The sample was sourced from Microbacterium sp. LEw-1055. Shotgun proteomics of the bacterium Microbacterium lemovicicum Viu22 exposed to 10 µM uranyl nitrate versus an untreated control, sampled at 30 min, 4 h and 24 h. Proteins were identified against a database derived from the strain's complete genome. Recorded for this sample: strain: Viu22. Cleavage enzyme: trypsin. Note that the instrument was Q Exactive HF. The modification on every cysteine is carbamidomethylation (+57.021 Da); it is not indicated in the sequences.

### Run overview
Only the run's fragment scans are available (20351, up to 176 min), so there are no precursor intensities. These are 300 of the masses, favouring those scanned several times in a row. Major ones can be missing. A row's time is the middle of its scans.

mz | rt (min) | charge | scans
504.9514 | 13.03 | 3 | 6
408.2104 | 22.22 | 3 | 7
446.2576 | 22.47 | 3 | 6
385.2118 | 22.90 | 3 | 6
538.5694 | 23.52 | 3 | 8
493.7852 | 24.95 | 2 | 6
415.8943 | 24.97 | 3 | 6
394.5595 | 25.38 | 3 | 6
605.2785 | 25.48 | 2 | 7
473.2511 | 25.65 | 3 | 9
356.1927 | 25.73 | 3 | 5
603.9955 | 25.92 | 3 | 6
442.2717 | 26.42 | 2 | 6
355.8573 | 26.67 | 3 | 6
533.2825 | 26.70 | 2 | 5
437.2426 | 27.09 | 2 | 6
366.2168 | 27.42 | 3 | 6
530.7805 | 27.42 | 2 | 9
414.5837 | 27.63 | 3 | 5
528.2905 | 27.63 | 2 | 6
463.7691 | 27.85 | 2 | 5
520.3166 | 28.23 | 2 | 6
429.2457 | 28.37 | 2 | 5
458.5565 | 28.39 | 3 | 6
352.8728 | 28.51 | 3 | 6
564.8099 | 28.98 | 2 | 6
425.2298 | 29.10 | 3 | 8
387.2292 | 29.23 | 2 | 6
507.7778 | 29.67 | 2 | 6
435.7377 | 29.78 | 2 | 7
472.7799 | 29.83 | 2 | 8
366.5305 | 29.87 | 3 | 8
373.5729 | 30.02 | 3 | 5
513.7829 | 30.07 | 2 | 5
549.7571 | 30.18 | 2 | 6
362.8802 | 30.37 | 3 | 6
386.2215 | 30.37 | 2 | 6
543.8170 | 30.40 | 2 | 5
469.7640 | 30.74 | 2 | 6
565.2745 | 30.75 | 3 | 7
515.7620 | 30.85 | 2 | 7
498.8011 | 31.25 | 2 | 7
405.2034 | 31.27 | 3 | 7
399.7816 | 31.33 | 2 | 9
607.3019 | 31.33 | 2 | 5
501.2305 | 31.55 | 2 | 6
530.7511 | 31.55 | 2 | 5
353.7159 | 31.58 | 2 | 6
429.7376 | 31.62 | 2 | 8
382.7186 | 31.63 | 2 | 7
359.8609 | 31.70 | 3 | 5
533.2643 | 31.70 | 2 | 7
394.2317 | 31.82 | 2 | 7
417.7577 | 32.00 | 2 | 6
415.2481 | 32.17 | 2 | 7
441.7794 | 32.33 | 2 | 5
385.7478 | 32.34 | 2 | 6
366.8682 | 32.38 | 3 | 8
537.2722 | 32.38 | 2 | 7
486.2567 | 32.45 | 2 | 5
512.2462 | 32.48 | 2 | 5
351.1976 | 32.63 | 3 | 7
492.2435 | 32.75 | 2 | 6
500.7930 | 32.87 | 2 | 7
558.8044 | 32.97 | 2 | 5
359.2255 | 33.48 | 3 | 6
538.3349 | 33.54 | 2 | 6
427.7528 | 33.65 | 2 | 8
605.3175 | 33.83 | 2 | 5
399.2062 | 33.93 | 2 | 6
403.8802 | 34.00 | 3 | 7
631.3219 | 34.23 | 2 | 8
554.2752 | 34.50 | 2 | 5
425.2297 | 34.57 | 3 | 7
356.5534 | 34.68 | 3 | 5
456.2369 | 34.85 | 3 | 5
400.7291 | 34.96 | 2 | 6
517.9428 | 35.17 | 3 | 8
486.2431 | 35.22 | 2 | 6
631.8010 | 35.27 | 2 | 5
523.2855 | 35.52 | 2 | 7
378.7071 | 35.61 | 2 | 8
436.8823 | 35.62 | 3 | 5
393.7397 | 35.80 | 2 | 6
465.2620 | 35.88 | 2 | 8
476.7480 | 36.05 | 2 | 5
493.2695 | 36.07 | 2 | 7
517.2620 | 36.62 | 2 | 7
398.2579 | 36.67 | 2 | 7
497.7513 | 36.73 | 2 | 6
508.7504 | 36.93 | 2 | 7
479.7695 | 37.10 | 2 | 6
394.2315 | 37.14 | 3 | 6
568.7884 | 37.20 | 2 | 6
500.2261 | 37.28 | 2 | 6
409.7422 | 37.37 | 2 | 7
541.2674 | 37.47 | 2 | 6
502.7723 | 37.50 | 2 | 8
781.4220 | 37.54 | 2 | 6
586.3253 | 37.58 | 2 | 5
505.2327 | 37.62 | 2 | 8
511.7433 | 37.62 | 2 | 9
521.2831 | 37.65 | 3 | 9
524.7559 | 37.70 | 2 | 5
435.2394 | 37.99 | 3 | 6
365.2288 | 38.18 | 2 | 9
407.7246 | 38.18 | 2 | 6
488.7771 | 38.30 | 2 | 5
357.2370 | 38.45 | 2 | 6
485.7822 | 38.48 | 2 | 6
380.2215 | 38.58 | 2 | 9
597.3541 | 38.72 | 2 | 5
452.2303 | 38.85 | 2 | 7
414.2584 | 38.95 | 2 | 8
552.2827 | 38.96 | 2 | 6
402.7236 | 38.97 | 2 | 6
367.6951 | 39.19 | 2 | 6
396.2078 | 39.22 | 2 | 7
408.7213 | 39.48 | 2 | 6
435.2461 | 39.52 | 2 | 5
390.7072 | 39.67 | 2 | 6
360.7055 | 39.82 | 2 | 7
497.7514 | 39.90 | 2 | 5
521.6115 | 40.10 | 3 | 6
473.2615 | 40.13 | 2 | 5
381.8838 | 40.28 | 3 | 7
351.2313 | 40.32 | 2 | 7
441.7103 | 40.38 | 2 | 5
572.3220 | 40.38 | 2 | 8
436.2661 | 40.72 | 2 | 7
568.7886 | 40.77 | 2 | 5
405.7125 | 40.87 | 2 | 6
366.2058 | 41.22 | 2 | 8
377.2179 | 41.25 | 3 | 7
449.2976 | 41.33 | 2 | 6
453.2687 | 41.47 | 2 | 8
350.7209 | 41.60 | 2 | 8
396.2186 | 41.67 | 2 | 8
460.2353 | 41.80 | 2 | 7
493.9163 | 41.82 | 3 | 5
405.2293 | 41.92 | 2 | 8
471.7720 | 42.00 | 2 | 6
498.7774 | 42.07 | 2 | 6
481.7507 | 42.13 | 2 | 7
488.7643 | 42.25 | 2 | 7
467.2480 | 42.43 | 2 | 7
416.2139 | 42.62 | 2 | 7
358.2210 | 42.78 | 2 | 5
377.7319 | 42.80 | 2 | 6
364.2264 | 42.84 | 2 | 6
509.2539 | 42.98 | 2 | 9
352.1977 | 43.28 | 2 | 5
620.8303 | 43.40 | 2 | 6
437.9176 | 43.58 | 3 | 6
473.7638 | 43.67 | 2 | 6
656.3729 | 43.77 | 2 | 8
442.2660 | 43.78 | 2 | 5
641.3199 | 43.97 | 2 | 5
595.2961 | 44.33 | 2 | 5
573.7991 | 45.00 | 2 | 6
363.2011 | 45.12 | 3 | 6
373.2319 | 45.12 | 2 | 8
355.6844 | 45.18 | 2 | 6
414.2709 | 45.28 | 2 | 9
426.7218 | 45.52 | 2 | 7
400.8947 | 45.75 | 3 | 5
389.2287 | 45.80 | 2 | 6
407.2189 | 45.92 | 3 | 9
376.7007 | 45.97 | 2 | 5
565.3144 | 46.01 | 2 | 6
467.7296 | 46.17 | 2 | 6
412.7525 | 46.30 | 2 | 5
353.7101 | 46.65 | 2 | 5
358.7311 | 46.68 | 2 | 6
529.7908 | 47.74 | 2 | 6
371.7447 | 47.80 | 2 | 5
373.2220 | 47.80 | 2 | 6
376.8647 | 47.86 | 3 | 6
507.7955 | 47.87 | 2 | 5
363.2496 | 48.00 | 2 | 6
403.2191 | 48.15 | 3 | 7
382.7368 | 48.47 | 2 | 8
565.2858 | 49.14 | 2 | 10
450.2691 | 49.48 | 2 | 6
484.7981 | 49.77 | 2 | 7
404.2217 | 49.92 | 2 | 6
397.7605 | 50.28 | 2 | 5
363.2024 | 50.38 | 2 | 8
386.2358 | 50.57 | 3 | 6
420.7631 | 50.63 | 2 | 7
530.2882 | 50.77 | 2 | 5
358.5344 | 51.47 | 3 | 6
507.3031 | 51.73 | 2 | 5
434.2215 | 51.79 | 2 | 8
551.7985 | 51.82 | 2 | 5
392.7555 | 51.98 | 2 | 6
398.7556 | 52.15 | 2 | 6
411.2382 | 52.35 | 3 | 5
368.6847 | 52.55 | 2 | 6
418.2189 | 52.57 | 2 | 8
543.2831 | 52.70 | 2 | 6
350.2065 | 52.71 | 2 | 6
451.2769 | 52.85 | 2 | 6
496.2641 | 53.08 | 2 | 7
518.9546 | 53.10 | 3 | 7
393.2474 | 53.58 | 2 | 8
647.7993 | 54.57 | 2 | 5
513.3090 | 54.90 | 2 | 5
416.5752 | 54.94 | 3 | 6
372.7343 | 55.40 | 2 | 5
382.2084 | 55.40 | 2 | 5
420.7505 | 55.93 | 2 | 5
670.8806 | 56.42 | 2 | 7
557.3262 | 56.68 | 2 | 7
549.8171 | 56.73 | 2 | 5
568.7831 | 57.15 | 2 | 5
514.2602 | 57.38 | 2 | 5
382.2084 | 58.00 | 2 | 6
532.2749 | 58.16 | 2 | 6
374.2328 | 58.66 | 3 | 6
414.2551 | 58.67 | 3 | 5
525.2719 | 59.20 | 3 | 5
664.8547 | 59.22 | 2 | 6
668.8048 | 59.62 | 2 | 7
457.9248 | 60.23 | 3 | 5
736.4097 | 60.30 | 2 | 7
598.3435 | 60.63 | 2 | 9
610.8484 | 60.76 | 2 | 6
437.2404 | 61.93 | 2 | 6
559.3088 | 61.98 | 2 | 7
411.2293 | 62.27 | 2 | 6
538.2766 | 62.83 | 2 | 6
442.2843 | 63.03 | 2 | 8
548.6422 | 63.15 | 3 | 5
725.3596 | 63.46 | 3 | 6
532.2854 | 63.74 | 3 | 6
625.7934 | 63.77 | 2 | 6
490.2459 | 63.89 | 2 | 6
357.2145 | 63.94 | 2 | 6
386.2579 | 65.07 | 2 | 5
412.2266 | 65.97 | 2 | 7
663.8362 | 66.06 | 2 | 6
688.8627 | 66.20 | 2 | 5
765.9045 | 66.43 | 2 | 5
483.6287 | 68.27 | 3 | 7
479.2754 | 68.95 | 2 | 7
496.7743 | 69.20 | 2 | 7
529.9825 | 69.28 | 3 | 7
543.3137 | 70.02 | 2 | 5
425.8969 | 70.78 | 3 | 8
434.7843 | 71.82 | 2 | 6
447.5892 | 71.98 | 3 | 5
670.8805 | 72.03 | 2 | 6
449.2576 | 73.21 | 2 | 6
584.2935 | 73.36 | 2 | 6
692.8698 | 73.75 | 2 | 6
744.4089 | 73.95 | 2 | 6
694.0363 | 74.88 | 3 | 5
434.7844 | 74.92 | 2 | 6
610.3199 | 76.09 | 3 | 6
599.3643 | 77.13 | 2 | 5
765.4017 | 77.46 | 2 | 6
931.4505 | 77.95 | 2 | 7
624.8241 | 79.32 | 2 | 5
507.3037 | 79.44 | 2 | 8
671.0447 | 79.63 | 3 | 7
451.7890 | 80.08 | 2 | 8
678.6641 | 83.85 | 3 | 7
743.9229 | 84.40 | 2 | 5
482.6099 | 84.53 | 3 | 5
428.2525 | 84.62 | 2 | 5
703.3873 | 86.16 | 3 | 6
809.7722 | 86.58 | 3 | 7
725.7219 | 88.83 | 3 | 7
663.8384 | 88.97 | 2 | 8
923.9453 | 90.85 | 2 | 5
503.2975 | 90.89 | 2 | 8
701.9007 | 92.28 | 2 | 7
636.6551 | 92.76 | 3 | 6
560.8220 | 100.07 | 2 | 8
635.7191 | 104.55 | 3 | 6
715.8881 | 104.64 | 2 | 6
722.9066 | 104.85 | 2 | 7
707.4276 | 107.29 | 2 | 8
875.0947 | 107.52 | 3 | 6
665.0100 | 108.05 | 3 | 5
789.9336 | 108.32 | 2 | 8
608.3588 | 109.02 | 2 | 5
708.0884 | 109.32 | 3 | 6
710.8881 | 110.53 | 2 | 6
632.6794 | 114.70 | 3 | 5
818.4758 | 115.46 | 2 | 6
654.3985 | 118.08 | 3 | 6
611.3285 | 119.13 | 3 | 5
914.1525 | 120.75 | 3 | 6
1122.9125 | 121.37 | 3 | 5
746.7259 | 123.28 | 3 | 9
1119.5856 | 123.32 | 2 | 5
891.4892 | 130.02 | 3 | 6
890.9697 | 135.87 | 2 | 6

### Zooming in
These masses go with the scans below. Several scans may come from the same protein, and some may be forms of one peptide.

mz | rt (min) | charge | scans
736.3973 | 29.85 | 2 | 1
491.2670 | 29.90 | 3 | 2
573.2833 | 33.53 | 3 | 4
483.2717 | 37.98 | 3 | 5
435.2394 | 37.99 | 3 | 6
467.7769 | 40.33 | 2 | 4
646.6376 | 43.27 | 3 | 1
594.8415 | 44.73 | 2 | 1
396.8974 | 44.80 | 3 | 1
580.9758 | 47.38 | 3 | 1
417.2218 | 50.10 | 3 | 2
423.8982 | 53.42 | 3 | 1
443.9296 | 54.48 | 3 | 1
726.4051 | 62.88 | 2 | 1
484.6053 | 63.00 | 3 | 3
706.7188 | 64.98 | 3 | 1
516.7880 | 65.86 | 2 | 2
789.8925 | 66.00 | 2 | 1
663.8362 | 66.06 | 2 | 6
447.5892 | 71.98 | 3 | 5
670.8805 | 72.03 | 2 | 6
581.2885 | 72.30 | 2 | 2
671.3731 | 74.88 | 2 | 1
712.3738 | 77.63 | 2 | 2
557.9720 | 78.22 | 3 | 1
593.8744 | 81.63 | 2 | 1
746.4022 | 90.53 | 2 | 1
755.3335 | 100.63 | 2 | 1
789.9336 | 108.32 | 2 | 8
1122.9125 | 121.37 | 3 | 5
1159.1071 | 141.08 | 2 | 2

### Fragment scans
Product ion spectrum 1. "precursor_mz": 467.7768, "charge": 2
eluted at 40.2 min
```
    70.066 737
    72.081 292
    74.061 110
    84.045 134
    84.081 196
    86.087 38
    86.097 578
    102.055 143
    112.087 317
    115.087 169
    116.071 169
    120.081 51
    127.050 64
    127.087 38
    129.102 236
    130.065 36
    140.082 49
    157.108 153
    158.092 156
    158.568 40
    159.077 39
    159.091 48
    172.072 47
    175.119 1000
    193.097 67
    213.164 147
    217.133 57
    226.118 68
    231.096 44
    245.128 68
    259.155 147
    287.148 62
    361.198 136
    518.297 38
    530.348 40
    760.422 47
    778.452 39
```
First choice: RFILTER, probability 98%
Peak assignments:
```
    70.066 737 (none)
    72.081 292 (none)
    74.061 110 (Imm-T)
    84.045 134 (Imm-E-H2O)
    84.081 196 (none)
    86.087 38 (none)
    86.097 578 (Imm-L/I)
    102.055 143 (Imm-E)
    112.087 317 (Imm-R-NH3)
    115.087 169 (none)
    116.071 169 (none)
    120.081 51 (Imm-F)
    127.050 64 (none)
    127.087 38 (none)
    129.102 236 (none)
    130.065 36 (none)
    140.082 49 (none)
    157.108 153 (y1-H2O)
    158.092 156 (y1-NH3)
    158.568 40 (none)
    159.077 39 (none)
    159.091 48 (none)
    172.072 47 (none)
    175.119 1000 (y1)
    193.097 67 (none)
    213.164 147 (none)
    217.133 57 (none)
    226.118 68 (none)
    231.096 44 (none)
    245.128 68 (none)
    259.155 147 (none)
    287.148 62 (b2-NH3)
    361.198 136 (none)
    518.297 38 (y4)
    530.348 40 (b4)
    760.422 47 (none)
    778.452 39 (y6)
```

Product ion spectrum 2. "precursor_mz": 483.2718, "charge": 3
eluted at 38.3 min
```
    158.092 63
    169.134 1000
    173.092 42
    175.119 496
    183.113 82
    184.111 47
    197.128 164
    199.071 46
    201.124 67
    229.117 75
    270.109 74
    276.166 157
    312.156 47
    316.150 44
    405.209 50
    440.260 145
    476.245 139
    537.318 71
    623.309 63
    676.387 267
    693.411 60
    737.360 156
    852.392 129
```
First choice: PVDTATAVPRPPAR, probability 90%
Peak assignments:
```
    158.092 63 (y1-NH3)
    169.134 1000 (a2)
    173.092 42 (int(TA))
    175.119 496 (y1)
    183.113 82 (none)
    184.111 47 (none)
    197.128 164 (b2)
    199.071 46 (none)
    201.124 67 (none)
    229.117 75 (none)
    270.109 74 (none)
    276.166 157 (none)
    312.156 47 (b3)
    316.150 44 (int(VDT))
    405.209 50 (none)
    440.260 145 (y4)
    476.245 139 (none)
    537.318 71 (none)
    623.309 63 (none)
    676.387 267 (y6-NH3)
    693.411 60 (y6)
    737.360 156 (none)
    852.392 129 (none)
```

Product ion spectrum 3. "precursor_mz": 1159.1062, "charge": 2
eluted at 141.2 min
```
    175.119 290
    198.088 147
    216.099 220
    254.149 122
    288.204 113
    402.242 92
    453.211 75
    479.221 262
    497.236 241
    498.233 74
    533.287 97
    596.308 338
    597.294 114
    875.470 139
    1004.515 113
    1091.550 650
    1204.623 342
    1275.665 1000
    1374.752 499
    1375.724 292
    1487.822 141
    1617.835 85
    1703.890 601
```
First choice: EGINTVSELVALSETQLMNIR, probability 99%
Peak assignments:
```
    175.119 290 (y1)
    198.088 147 (int(NT-H2O))
    216.099 220 (int(NT))
    254.149 122 (none)
    288.204 113 (y2)
    402.242 92 (y3)
    453.211 75 (none)
    479.221 262 (none)
    497.236 241 (b5-H2O)
    498.233 74 (none)
    533.287 97 (y4)
    596.308 338 (b6-H2O)
    597.294 114 (b6-NH3)
    875.470 139 (y7)
    1004.515 113 (y8)
    1091.550 650 (y9)
    1204.623 342 (y10)
    1275.665 1000 (y11)
    1374.752 499 (y12)
    1375.724 292 (none)
    1487.822 141 (y13)
    1617.835 85 (none)
    1703.890 601 (y15)
```

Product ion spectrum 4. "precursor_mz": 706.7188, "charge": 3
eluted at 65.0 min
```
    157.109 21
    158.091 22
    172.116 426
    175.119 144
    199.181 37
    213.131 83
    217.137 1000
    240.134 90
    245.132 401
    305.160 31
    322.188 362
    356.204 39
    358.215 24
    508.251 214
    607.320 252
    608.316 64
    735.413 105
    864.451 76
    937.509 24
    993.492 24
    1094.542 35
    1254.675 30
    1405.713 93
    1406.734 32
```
First choice: MLIAQRPTLTEEKVGEFR, probability 99%
Peak assignments:
```
    157.109 21 (y1-H2O)
    158.091 22 (y1-NH3)
    172.116 426 (none)
    175.119 144 (y1)
    199.181 37 (none)
    213.131 83 (none)
    217.137 1000 (a2)
    240.134 90 (none)
    245.132 401 (b2)
    305.160 31 (y2-NH3)
    322.188 362 (y2)
    356.204 39 (int(AQR))
    358.215 24 (b3)
    508.251 214 (y4)
    607.320 252 (y5)
    608.316 64 (none)
    735.413 105 (y6)
    864.451 76 (y7)
    937.509 24 (y16++)
    993.492 24 (y8)
    1094.542 35 (y9)
    1254.675 30 (b11)
    1405.713 93 (y12)
    1406.734 32 (none)
```

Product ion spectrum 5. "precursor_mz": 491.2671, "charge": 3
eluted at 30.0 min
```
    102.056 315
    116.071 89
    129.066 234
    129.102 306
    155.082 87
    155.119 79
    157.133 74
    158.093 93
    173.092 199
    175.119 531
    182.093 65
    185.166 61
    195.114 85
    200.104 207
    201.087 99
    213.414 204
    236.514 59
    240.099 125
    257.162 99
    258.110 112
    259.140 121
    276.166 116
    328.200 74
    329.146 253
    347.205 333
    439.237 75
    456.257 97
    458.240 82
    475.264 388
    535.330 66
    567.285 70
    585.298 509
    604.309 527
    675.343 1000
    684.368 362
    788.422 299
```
First choice: KQAQEVIAEQATR, probability 75%; else KQAQEVLAEQATR, probability 20%
Peak assignments (top candidate):
```
    102.056 315 (Imm-E)
    116.071 89 (none)
    129.066 234 (none)
    129.102 306 (none)
    155.082 87 (int(AT-H2O))
    155.119 79 (none)
    157.133 74 (none)
    158.093 93 (y1-NH3)
    173.092 199 (int(AT))
    175.119 531 (y1)
    182.093 65 (none)
    185.166 61 (none)
    195.114 85 (none)
    200.104 207 (int(QA))
    201.087 99 (int(AE))
    213.414 204 (none)
    236.514 59 (none)
    240.099 125 (int(QE-H2O))
    257.162 99 (b2)
    258.110 112 (int(QE))
    259.140 121 (y2-NH3)
    276.166 116 (y2)
    328.200 74 (b3)
    329.146 253 (int(AQE))
    347.205 333 (y3)
    439.237 75 (b4-NH3)
    456.257 97 (b4)
    458.240 82 (y4-NH3)
    475.264 388 (y4)
    535.330 66 (none)
    567.285 70 (b5-H2O)
    585.298 509 (b5)
    604.309 527 (y5)
    675.343 1000 (y6)
    684.368 362 (b6)
    788.422 299 (y7)
```

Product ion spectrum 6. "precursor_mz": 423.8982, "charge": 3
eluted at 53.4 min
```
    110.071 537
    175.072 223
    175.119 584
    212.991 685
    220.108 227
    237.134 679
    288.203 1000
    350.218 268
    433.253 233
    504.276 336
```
First choice: VHLTLSDSEIR, probability 99%
Peak assignments:
```
    110.071 537 (Imm-H)
    175.072 223 (none)
    175.119 584 (y1)
    212.991 685 (none)
    220.108 227 (none)
    237.134 679 (b2)
    288.203 1000 (y2)
    350.218 268 (b3)
    433.253 233 (b4-H2O)
    504.276 336 (y4)
```

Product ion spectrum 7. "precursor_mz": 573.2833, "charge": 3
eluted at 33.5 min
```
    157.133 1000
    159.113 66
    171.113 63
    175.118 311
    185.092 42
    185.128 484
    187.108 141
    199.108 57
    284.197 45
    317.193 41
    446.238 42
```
First choice: ALVSPTSSDEEREAAR, probability 90%
Peak assignments:
```
    157.133 1000 (a2)
    159.113 66 (int(VS-CO))
    171.113 63 (int(PT-CO))
    175.118 311 (y1)
    185.092 42 (int(SP))
    185.128 484 (b2)
    187.108 141 (int(VS))
    199.108 57 (int(PT))
    284.197 45 (b3)
    317.193 41 (y3)
    446.238 42 (y4)
```

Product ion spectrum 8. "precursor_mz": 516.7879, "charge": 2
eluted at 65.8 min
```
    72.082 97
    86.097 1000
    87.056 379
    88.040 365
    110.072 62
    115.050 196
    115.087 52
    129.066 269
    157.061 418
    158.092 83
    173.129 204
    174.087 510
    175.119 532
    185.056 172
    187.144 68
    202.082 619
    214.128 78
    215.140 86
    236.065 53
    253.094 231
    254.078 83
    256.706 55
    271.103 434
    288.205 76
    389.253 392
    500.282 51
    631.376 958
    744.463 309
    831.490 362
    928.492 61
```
First choice: NSSILETLR, probability 99%
Peak assignments:
```
    72.082 97 (none)
    86.097 1000 (Imm-L/I)
    87.056 379 (a1)
    88.040 365 (none)
    110.072 62 (none)
    115.050 196 (none)
    115.087 52 (none)
    129.066 269 (none)
    157.061 418 (none)
    158.092 83 (y1-NH3)
    173.129 204 (none)
    174.087 510 (a2)
    175.119 532 (y1)
    185.056 172 (b2-NH3)
    187.144 68 (int(TL-CO))
    202.082 619 (b2)
    214.128 78 (none)
    215.140 86 (int(TL))
    236.065 53 (none)
    253.094 231 (none)
    254.078 83 (none)
    256.706 55 (none)
    271.103 434 (b3-H2O)
    288.205 76 (y2)
    389.253 392 (y3)
    500.282 51 (y4-H2O)
    631.376 958 (y5)
    744.463 309 (y6)
    831.490 362 (y7)
    928.492 61 (none)
```

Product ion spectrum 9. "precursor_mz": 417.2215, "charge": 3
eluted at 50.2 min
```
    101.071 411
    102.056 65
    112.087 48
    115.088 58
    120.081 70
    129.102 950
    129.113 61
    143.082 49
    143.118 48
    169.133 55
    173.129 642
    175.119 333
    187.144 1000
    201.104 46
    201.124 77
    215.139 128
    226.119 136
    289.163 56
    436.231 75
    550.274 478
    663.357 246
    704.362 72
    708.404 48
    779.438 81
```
First choice: TLEDKINFNR, probability 99%
Peak assignments:
```
    101.071 411 (none)
    102.056 65 (Imm-E)
    112.087 48 (Imm-R-NH3)
    115.088 58 (none)
    120.081 70 (Imm-F)
    129.102 950 (none)
    129.113 61 (Imm-R)
    143.082 49 (none)
    143.118 48 (none)
    169.133 55 (none)
    173.129 642 (none)
    175.119 333 (y1)
    187.144 1000 (a2)
    201.104 46 (none)
    201.124 77 (none)
    215.139 128 (b2)
    226.119 136 (none)
    289.163 56 (y2)
    436.231 75 (y3)
    550.274 478 (y4)
    663.357 246 (y5)
    704.362 72 (none)
    708.404 48 (none)
    779.438 81 (none)
```

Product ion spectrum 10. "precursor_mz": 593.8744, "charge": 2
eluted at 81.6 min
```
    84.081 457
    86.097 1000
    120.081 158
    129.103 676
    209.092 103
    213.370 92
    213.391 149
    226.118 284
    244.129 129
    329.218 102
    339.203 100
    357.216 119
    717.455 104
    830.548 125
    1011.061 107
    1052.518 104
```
First choice: DKLISLGLSLK, probability 90%
Peak assignments:
```
    84.081 457 (Imm-K-NH3)
    86.097 1000 (Imm-L/I)
    120.081 158 (none)
    129.103 676 (y1-H2O)
    209.092 103 (none)
    213.370 92 (none)
    213.391 149 (none)
    226.118 284 (b2-H2O)
    244.129 129 (b2)
    329.218 102 (a3)
    339.203 100 (b3-H2O)
    357.216 119 (b3)
    717.455 104 (y7)
    830.548 125 (y8)
    1011.061 107 (none)
    1052.518 104 (none)
```

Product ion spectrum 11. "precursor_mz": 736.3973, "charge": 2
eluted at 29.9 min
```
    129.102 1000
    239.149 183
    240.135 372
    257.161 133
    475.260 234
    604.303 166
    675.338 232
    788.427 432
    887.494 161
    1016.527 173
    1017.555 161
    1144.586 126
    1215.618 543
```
First choice: KQAQEVIAEQATR, probability 75%; else KQAQEVLAEQATR, probability 20%
Peak assignments (top candidate):
```
    129.102 1000 (none)
    239.149 183 (b2-H2O)
    240.135 372 (b2-NH3)
    257.161 133 (b2)
    475.260 234 (y4)
    604.303 166 (y5)
    675.338 232 (y6)
    788.427 432 (y7)
    887.494 161 (y8)
    1016.527 173 (y9)
    1017.555 161 (none)
    1144.586 126 (y10)
    1215.618 543 (y11)
```

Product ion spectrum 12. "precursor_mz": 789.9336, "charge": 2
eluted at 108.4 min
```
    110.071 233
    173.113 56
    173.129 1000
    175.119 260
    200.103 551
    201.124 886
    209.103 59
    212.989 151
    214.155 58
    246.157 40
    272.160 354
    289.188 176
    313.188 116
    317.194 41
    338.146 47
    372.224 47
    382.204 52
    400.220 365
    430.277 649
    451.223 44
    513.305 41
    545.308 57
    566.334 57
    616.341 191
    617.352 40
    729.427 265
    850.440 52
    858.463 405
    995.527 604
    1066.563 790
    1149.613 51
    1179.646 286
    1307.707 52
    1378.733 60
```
First choice: SIAQIAHEIADLAAR, probability 99%
Peak assignments:
```
    110.071 233 (Imm-H)
    173.113 56 (none)
    173.129 1000 (a2)
    175.119 260 (y1)
    200.103 551 (int(AQ))
    201.124 886 (b2)
    209.103 59 (int(AH))
    212.989 151 (none)
    214.155 58 (none)
    246.157 40 (y2)
    272.160 354 (b3)
    289.188 176 (none)
    313.188 116 (int(IAQ))
    317.194 41 (y3)
    338.146 47 (int(AHE))
    372.224 47 (a4)
    382.204 52 (b4-H2O)
    400.220 365 (b4)
    430.277 649 (y4)
    451.223 44 (none)
    513.305 41 (b5)
    545.308 57 (y5)
    566.334 57 (b6-H2O)
    616.341 191 (y6)
    617.352 40 (none)
    729.427 265 (y7)
    850.440 52 (b8)
    858.463 405 (y8)
    995.527 604 (y9)
    1066.563 790 (y10)
    1149.613 51 (none)
    1179.646 286 (y11)
    1307.707 52 (y12)
    1378.733 60 (y13)
```

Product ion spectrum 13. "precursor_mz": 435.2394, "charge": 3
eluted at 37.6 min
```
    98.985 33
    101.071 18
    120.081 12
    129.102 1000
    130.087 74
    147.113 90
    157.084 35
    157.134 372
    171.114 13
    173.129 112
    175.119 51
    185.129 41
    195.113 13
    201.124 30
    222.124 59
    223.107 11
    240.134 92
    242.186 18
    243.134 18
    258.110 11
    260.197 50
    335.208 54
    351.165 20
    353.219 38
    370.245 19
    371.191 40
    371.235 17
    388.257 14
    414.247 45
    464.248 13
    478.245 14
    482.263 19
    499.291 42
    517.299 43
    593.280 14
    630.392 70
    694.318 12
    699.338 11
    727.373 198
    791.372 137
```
First choice: AISLKPTDGM(+15.99)VR, probability 99%
Peak assignments:
```
    98.985 33 (none)
    101.071 18 (none)
    120.081 12 (none)
    129.102 1000 (none)
    130.087 74 (none)
    147.113 90 (none)
    157.084 35 (none)
    157.134 372 (a2)
    171.114 13 (none)
    173.129 112 (none)
    175.119 51 (y1)
    185.129 41 (b2)
    195.113 13 (none)
    201.124 30 (none)
    222.124 59 (none)
    223.107 11 (none)
    240.134 92 (none)
    242.186 18 (none)
    243.134 18 (none)
    258.110 11 (none)
    260.197 50 (none)
    335.208 54 (none)
    351.165 20 (none)
    353.219 38 (none)
    370.245 19 (none)
    371.191 40 (none)
    371.235 17 (none)
    388.257 14 (none)
    414.247 45 (y4-CH4SO)
    464.248 13 (none)
    478.245 14 (y4)
    482.263 19 (none)
    499.291 42 (none)
    517.299 43 (none)
    593.280 14 (none)
    630.392 70 (none)
    694.318 12 (y6)
    699.338 11 (none)
    727.373 198 (y7-CH4SO)
    791.372 137 (y7)
```

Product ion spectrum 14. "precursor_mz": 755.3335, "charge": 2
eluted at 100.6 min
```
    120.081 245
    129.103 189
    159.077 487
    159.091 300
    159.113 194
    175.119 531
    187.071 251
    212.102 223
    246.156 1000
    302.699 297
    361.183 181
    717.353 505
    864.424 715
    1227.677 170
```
First choice: DATDGWFGAIDDAR, probability 90%
Peak assignments:
```
    120.081 245 (Imm-F)
    129.103 189 (none)
    159.077 487 (a2)
    159.091 300 (Imm-W)
    159.113 194 (none)
    175.119 531 (y1)
    187.071 251 (b2)
    212.102 223 (none)
    246.156 1000 (y2)
    302.699 297 (none)
    361.183 181 (y3)
    717.353 505 (y7)
    864.424 715 (y8)
    1227.677 170 (none)
```

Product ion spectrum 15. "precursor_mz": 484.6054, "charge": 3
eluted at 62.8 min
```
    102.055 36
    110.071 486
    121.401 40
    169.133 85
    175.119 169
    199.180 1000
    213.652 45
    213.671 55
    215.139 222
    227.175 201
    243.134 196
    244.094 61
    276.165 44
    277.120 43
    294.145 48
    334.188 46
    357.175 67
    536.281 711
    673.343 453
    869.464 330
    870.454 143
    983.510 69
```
First choice: LILENPVHPYTR, probability 99%
Peak assignments:
```
    102.055 36 (Imm-E)
    110.071 486 (Imm-H)
    121.401 40 (none)
    169.133 85 (none)
    175.119 169 (y1)
    199.180 1000 (a2)
    213.652 45 (none)
    213.671 55 (none)
    215.139 222 (int(LE-CO))
    227.175 201 (b2)
    243.134 196 (int(LE))
    244.094 61 (int(EN))
    276.165 44 (y2)
    277.120 43 (none)
    294.145 48 (none)
    334.188 46 (int(PVH))
    357.175 67 (int(LEN))
    536.281 711 (y4)
    673.343 453 (y5)
    869.464 330 (y7)
    870.454 143 (none)
    983.510 69 (y8)
```

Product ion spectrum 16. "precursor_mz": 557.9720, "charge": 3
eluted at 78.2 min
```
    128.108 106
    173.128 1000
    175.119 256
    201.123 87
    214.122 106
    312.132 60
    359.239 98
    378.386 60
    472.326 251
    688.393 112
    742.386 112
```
First choice: SLGDRVNLETDILAR, probability 90%
Peak assignments:
```
    128.108 106 (none)
    173.128 1000 (a2)
    175.119 256 (y1)
    201.123 87 (b2)
    214.122 106 (none)
    312.132 60 (none)
    359.239 98 (y3)
    378.386 60 (none)
    472.326 251 (y4)
    688.393 112 (y6)
    742.386 112 (b7)
```

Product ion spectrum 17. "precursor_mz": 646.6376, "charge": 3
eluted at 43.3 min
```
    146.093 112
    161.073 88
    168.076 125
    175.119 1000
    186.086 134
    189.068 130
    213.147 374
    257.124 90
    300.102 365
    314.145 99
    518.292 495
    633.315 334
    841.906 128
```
First choice: GAQGMASTTSAARDDLTER, probability 90%
Peak assignments:
```
    146.093 112 (none)
    161.073 88 (int(GM-CO))
    168.076 125 (none)
    175.119 1000 (y1)
    186.086 134 (int(QG))
    189.068 130 (int(GM))
    213.147 374 (none)
    257.124 90 (b3)
    300.102 365 (none)
    314.145 99 (b4)
    518.292 495 (y4)
    633.315 334 (y5)
    841.906 128 (none)
```

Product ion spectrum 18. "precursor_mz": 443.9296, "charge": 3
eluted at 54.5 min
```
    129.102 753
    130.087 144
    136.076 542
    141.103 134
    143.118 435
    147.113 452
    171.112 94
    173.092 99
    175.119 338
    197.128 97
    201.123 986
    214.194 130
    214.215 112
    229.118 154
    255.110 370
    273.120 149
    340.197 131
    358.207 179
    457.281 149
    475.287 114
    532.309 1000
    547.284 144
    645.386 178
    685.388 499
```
First choice: KTAVGIDIGGTGIK, probability 90%
Peak assignments:
```
    129.102 753 (y1-H2O)
    130.087 144 (y1-NH3)
    136.076 542 (none)
    141.103 134 (none)
    143.118 435 (int(AV-CO))
    147.113 452 (y1)
    171.112 94 (int(AV))
    173.092 99 (int(TA))
    175.119 338 (none)
    197.128 97 (none)
    201.123 986 (y4-NH3++)
    214.194 130 (none)
    214.215 112 (none)
    229.118 154 (int(ID))
    255.110 370 (none)
    273.120 149 (int(GGTG))
    340.197 131 (none)
    358.207 179 (none)
    457.281 149 (b5)
    475.287 114 (y5)
    532.309 1000 (y6)
    547.284 144 (none)
    645.386 178 (none)
    685.388 499 (b7)
```

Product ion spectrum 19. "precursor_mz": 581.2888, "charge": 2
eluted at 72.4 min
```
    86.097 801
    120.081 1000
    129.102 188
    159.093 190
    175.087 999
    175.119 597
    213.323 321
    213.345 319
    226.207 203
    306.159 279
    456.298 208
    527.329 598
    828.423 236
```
First choice: FWDADAPAIR, probability 90%
Peak assignments:
```
    86.097 801 (Imm-L/I)
    120.081 1000 (Imm-F)
    129.102 188 (none)
    159.093 190 (Imm-W)
    175.087 999 (none)
    175.119 597 (y1)
    213.323 321 (none)
    213.345 319 (none)
    226.207 203 (none)
    306.159 279 (a2)
    456.298 208 (y4)
    527.329 598 (y5)
    828.423 236 (y8)
```

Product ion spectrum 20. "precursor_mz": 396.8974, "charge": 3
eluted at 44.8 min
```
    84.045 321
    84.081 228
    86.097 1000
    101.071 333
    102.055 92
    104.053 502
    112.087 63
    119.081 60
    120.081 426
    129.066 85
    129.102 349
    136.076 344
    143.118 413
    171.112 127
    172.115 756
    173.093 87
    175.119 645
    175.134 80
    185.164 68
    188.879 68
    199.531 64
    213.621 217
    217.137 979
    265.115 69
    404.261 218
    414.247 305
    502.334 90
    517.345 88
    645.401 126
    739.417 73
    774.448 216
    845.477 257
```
First choice: MIVAEQLTKR, probability 99%
Peak assignments:
```
    84.045 321 (Imm-E-H2O)
    84.081 228 (Imm-K-NH3)
    86.097 1000 (Imm-L/I)
    101.071 333 (Imm-Q)
    102.055 92 (Imm-E)
    104.053 502 (Imm-M)
    112.087 63 (Imm-R-NH3)
    119.081 60 (none)
    120.081 426 (none)
    129.066 85 (none)
    129.102 349 (none)
    136.076 344 (none)
    143.118 413 (int(VA-CO))
    171.112 127 (int(VA))
    172.115 756 (none)
    173.093 87 (none)
    175.119 645 (y1)
    175.134 80 (none)
    185.164 68 (none)
    188.879 68 (none)
    199.531 64 (none)
    213.621 217 (none)
    217.137 979 (a2)
    265.115 69 (none)
    404.261 218 (y3)
    414.247 305 (y7-H2O++)
    502.334 90 (none)
    517.345 88 (y4)
    645.401 126 (y5)
    739.417 73 (none)
    774.448 216 (y6)
    845.477 257 (y7)
```

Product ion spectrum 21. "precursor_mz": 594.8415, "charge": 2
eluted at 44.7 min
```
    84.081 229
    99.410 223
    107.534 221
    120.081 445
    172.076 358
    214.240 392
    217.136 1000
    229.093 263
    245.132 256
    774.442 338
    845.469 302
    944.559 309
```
First choice: MIVAEQLTKR, probability 90%
Peak assignments:
```
    84.081 229 (Imm-K-NH3)
    99.410 223 (none)
    107.534 221 (none)
    120.081 445 (none)
    172.076 358 (none)
    214.240 392 (none)
    217.136 1000 (a2)
    229.093 263 (none)
    245.132 256 (b2)
    774.442 338 (y6)
    845.469 302 (y7)
    944.559 309 (y8)
```

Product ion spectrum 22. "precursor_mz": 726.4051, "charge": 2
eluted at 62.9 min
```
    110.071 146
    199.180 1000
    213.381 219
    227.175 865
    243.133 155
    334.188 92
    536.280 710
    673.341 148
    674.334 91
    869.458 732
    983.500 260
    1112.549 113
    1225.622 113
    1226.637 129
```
The same neutral mass as scan 15, in a different charge state and at about the same time. The peaks in common include that scan's b2, y4, y5, y7 and y8.
First choice: LILENPVHPYTR, probability 99%
Peak assignments:
```
    110.071 146 (Imm-H)
    199.180 1000 (a2)
    213.381 219 (none)
    227.175 865 (b2)
    243.133 155 (int(LE))
    334.188 92 (int(PVH))
    536.280 710 (y4)
    673.341 148 (y5)
    674.334 91 (none)
    869.458 732 (y7)
    983.500 260 (y8)
    1112.549 113 (y9)
    1225.622 113 (y10)
    1226.637 129 (none)
```

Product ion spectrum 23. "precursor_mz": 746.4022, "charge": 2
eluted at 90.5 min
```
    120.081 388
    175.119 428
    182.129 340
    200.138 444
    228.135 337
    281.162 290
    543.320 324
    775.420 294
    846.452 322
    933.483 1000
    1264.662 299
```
First choice: QVALFSATMPASIR, probability 90%
Peak assignments:
```
    120.081 388 (Imm-F)
    175.119 428 (y1)
    182.129 340 (none)
    200.138 444 (a2)
    228.135 337 (b2)
    281.162 290 (b3-H2O)
    543.320 324 (y5)
    775.420 294 (y7)
    846.452 322 (y8)
    933.483 1000 (y9)
    1264.662 299 (y12)
```

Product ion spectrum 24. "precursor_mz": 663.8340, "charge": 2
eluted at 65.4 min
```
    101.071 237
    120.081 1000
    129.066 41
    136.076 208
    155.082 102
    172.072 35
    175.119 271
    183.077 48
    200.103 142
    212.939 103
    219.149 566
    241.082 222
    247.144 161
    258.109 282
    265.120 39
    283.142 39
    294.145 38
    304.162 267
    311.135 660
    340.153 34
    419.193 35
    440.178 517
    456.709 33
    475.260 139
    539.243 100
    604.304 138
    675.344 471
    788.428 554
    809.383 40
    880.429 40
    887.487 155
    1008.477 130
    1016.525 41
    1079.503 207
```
First choice: (-17.03)-QAQEVIAEQATR, probability 75%; else (-17.03)-QAQEVLAEQATR, probability 20%
Peak assignments (top candidate):
```
    101.071 237 (Imm-Q)
    120.081 1000 (none)
    129.066 41 (none)
    136.076 208 (none)
    155.082 102 (a2)
    172.072 35 (none)
    175.119 271 (y1)
    183.077 48 (b2)
    200.103 142 (int(AQ))
    212.939 103 (none)
    219.149 566 (none)
    241.082 222 (none)
    247.144 161 (none)
    258.109 282 (int(QE))
    265.120 39 (none)
    283.142 39 (a3)
    294.145 38 (none)
    304.162 267 (none)
    311.135 660 (b3)
    340.153 34 (none)
    419.193 35 (none)
    440.178 517 (b4)
    456.709 33 (none)
    475.260 139 (y4)
    539.243 100 (b5)
    604.304 138 (y5)
    675.344 471 (y6)
    788.428 554 (y7)
    809.383 40 (none)
    880.429 40 (none)
    887.487 155 (y8)
    1008.477 130 (none)
    1016.525 41 (y9)
    1079.503 207 (none)
```

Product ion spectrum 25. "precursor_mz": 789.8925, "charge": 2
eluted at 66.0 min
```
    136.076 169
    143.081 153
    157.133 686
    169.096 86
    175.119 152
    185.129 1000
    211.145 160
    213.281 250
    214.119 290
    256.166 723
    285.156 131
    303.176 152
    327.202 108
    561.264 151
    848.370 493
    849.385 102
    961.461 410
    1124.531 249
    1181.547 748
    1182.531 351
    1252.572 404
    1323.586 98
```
First choice: ALAAAGYLTADEEQR, probability 99%
Peak assignments:
```
    136.076 169 (Imm-Y)
    143.081 153 (int(AA))
    157.133 686 (a2)
    169.096 86 (none)
    175.119 152 (y1)
    185.129 1000 (b2)
    211.145 160 (none)
    213.281 250 (none)
    214.119 290 (int(AAA))
    256.166 723 (b3)
    285.156 131 (none)
    303.176 152 (y2)
    327.202 108 (b4)
    561.264 151 (y4)
    848.370 493 (y7)
    849.385 102 (none)
    961.461 410 (y8)
    1124.531 249 (y9)
    1181.547 748 (y10)
    1182.531 351 (none)
    1252.572 404 (y11)
    1323.586 98 (none)
```

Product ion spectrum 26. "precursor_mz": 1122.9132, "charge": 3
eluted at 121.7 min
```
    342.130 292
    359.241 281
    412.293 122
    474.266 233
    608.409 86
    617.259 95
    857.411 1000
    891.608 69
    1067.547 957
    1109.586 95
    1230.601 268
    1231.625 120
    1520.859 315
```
First choice: KLGIPVIGILDTNADPDEFQYPIPGNDDAIR, probability 90%
Peak assignments:
```
    342.130 292 (int(PDE))
    359.241 281 (y3)
    412.293 122 (b4)
    474.266 233 (y4)
    608.409 86 (b6)
    617.259 95 (int(PDEFQ))
    857.411 1000 (y8)
    891.608 69 (b9)
    1067.547 957 (y10)
    1109.586 95 (none)
    1230.601 268 (y11)
    1231.625 120 (none)
    1520.859 315 (b15)
```

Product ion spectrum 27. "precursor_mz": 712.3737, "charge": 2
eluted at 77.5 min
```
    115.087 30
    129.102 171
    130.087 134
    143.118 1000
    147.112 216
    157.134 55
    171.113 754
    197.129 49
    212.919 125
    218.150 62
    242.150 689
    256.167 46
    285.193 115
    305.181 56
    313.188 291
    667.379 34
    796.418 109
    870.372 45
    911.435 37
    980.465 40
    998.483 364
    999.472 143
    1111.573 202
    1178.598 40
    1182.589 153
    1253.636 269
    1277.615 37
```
First choice: AVAAISDELLNSAK + a sodium ion in place of a proton (+21.982 Da) (site open), probability 90%
Peak assignments:
```
    115.087 30 (none)
    129.102 171 (y1-H2O)
    130.087 134 (y1-NH3)
    143.118 1000 (a2)
    147.112 216 (y1)
    157.134 55 (none)
    171.113 754 (b2)
    197.129 49 (none)
    212.919 125 (none)
    218.150 62 (y2)
    242.150 689 (b3)
    256.167 46 (int(AAI))
    285.193 115 (a4)
    305.181 56 (y3)
    313.188 291 (b4)
    667.379 34 (none)
    796.418 109 (y7)
    870.372 45 (none)
    911.435 37 (y8)
    980.465 40 (y9-H2O)
    998.483 364 (y9)
    999.472 143 (none)
    1111.573 202 (y10)
    1178.598 40 (none)
    1182.589 153 (y11)
    1253.636 269 (y12)
    1277.615 37 (none)
```

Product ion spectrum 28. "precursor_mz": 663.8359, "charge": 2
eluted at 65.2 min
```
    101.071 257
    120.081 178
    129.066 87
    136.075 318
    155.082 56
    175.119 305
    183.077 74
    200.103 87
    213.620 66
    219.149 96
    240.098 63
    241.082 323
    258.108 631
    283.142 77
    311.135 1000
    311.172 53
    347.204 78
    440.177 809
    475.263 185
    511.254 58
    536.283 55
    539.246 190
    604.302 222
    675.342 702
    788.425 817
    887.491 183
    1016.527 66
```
First choice: (-17.03)-QAQEVIAEQATR, probability 75%; else (-17.03)-QAQEVLAEQATR, probability 20%
Peak assignments (top candidate):
```
    101.071 257 (Imm-Q)
    120.081 178 (none)
    129.066 87 (none)
    136.075 318 (none)
    155.082 56 (a2)
    175.119 305 (y1)
    183.077 74 (b2)
    200.103 87 (int(AQ))
    213.620 66 (none)
    219.149 96 (none)
    240.098 63 (int(QE-H2O))
    241.082 323 (none)
    258.108 631 (int(QE))
    283.142 77 (a3)
    311.135 1000 (b3)
    311.172 53 (none)
    347.204 78 (y3)
    440.177 809 (b4)
    475.263 185 (y4)
    511.254 58 (a5)
    536.283 55 (none)
    539.246 190 (b5)
    604.302 222 (y5)
    675.342 702 (y6)
    788.425 817 (y7)
    887.491 183 (y8)
    1016.527 66 (y9)
```

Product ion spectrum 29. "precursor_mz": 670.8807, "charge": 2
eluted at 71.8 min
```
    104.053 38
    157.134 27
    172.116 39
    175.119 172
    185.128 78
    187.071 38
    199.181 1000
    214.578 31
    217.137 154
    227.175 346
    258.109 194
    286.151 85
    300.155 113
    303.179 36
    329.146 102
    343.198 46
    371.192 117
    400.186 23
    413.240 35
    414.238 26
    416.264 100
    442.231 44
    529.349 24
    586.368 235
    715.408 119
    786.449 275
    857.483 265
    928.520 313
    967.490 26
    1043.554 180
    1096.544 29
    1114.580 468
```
First choice: IIADAAAEGLIQR, probability 99%
Peak assignments:
```
    104.053 38 (none)
    157.134 27 (int(IA-CO))
    172.116 39 (none)
    175.119 172 (y1)
    185.128 78 (int(IA))
    187.071 38 (int(AD))
    199.181 1000 (a2)
    214.578 31 (none)
    217.137 154 (none)
    227.175 346 (b2)
    258.109 194 (int(ADA))
    286.151 85 (y2-NH3)
    300.155 113 (int(IAD))
    303.179 36 (y2)
    329.146 102 (int(ADAA))
    343.198 46 (none)
    371.192 117 (int(IADA))
    400.186 23 (none)
    413.240 35 (b4)
    414.238 26 (none)
    416.264 100 (y3)
    442.231 44 (none)
    529.349 24 (y4)
    586.368 235 (y5)
    715.408 119 (y6)
    786.449 275 (y7)
    857.483 265 (y8)
    928.520 313 (y9)
    967.490 26 (none)
    1043.554 180 (y10)
    1096.544 29 (none)
    1114.580 468 (y11)
```

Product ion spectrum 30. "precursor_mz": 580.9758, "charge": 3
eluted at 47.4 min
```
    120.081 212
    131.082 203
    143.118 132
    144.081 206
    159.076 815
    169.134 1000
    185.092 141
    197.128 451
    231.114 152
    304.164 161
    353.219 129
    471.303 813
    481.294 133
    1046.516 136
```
First choice: TGAPVVGITTEEDPKAR, probability 60%
Peak assignments:
```
    120.081 212 (none)
    131.082 203 (a2)
    143.118 132 (none)
    144.081 206 (none)
    159.076 815 (b2)
    169.134 1000 (int(PV-CO))
    185.092 141 (none)
    197.128 451 (int(PV))
    231.114 152 (none)
    304.164 161 (none)
    353.219 129 (int(PVVG))
    471.303 813 (y4)
    481.294 133 (none)
    1046.516 136 (y9)
```

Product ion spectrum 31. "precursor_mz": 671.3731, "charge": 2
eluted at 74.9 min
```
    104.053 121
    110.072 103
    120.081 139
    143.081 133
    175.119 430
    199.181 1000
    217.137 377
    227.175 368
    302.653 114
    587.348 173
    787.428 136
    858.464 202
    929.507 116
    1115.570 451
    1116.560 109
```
Against scan 29, the neutral mass is about 0.98 Da heavier. Recurring here: that scan's b2 and y1. Moved by the same mass: that scan's y5 to 587.348, y7 to 787.428, y8 to 858.464, y9 to 929.507, y11 to 1115.570.
First choice: IIADAAAEGLIQ(+0.98)R, probability 95%
Peak assignments:
```
    104.053 121 (none)
    110.072 103 (none)
    120.081 139 (none)
    143.081 133 (int(AA))
    175.119 430 (y1)
    199.181 1000 (a2)
    217.137 377 (none)
    227.175 368 (b2)
    302.653 114 (none)
    587.348 173 (y5)
    787.428 136 (y7)
    858.464 202 (y8)
    929.507 116 (y9)
    1115.570 451 (y11)
    1116.560 109 (none)
```

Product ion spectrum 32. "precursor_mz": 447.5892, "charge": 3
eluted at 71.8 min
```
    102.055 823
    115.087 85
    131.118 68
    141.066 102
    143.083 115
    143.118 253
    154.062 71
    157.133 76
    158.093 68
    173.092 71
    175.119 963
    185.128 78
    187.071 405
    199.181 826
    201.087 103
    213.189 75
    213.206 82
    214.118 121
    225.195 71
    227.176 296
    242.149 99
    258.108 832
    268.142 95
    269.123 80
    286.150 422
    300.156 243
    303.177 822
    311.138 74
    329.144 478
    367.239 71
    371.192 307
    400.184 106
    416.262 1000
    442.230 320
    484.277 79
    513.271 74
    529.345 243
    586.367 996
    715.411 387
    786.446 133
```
The same neutral mass as scan 29, at another charge and at about the same time. Recurring here: that scan's b2, y1, y2, y3, y4, y5, y6 and y7.
First choice: IIADAAAEGLIQR, probability 99%
Peak assignments:
```
    102.055 823 (Imm-E)
    115.087 85 (int(AA-CO))
    131.118 68 (none)
    141.066 102 (none)
    143.083 115 (int(AA))
    143.118 253 (none)
    154.062 71 (none)
    157.133 76 (int(IA-CO))
    158.093 68 (y1-NH3)
    173.092 71 (int(AE-CO))
    175.119 963 (y1)
    185.128 78 (int(IA))
    187.071 405 (int(AD))
    199.181 826 (a2)
    201.087 103 (int(AE))
    213.189 75 (none)
    213.206 82 (none)
    214.118 121 (int(AAA))
    225.195 71 (none)
    227.176 296 (b2)
    242.149 99 (int(IQ))
    258.108 832 (int(ADA))
    268.142 95 (none)
    269.123 80 (none)
    286.150 422 (y2-NH3)
    300.156 243 (int(IAD))
    303.177 822 (y2)
    311.138 74 (none)
    329.144 478 (int(ADAA))
    367.239 71 (none)
    371.192 307 (int(IADA))
    400.184 106 (none)
    416.262 1000 (y3)
    442.230 320 (none)
    484.277 79 (b5)
    513.271 74 (y10-H2O++)
    529.345 243 (y4)
    586.367 996 (y5)
    715.411 387 (y6)
    786.446 133 (y7)
```

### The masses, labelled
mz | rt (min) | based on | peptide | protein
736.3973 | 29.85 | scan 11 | KQAQEVIAEQATR (I or L uncertain) | rpsB
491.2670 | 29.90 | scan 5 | KQAQEVIAEQATR (I or L uncertain) | rpsB
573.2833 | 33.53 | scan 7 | ALVSPTSSDEEREAAR | -
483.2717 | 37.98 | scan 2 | PVDTATAVPRPPAR | -
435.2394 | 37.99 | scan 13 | AISLKPTDGM(+15.99)VR | -
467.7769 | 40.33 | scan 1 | RFILTER | rpsB
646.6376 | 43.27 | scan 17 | GAQGMASTTSAARDDLTER | -
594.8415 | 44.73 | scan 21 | MIVAEQLTKR | -
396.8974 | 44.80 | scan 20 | MIVAEQLTKR | -
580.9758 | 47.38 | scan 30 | TGAPVVGITTEEDPKAR (uncertain) | -
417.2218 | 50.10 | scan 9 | TLEDKINFNR | -
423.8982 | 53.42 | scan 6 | VHLTLSDSEIR | -
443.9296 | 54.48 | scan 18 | KTAVGIDIGGTGIK | -
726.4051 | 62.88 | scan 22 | LILENPVHPYTR | -
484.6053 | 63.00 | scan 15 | LILENPVHPYTR | -
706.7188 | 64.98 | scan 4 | MLIAQRPTLTEEKVGEFR | a variant or close relative of DNA-directed RNA polymerase subunit alpha (A0ACD4B485)
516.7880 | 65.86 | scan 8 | NSSILETLR | -
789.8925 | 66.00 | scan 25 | ALAAAGYLTADEEQR | -
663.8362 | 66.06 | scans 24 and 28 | (-17.03)-QAQEVIAEQATR (I or L uncertain) | rpsB
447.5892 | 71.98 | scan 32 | IIADAAAEGLIQR | rpsB
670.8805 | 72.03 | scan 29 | IIADAAAEGLIQR | rpsB
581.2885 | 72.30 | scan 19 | FWDADAPAIR | -
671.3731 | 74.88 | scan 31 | IIADAAAEGLIQ(+0.98)R | rpsB
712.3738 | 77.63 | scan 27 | AVAAISDELLNSAK plus a sodium ion in place of a proton (+21.982 Da), site not determined | -
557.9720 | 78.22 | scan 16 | SLGDRVNLETDILAR | -
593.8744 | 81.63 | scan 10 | DKLISLGLSLK | DNA-directed RNA polymerase subunit alpha (A0ACD4B485)
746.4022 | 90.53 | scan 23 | QVALFSATMPASIR | -
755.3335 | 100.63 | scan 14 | DATDGWFGAIDDAR | -
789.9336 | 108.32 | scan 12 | SIAQIAHEIADLAAR | -
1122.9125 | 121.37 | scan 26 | KLGIPVIGILDTNADPDEFQYPIPGNDDAIR | rpsB
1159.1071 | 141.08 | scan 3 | EGINTVSELVALSETQLMNIR | DNA-directed RNA polymerase subunit alpha (A0ACD4B485)

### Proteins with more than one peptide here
- Scans 1, 5, 11, 24, 26, 28, 29, 31 and 32: 5 peptides of Small ribosomal subunit protein uS2 (rpsB, A0A147EVH8, Microbacterium testaceum). These scans cover residues 29-35, 74-86, 179-209 and 217-229 of its 301 residues.
- Scans 3, 4 and 10: 3 peptides of DNA-directed RNA polymerase subunit alpha (NMQ05_14460, A0ACD4B485, Microbacterium maritypicum) or of its close relatives.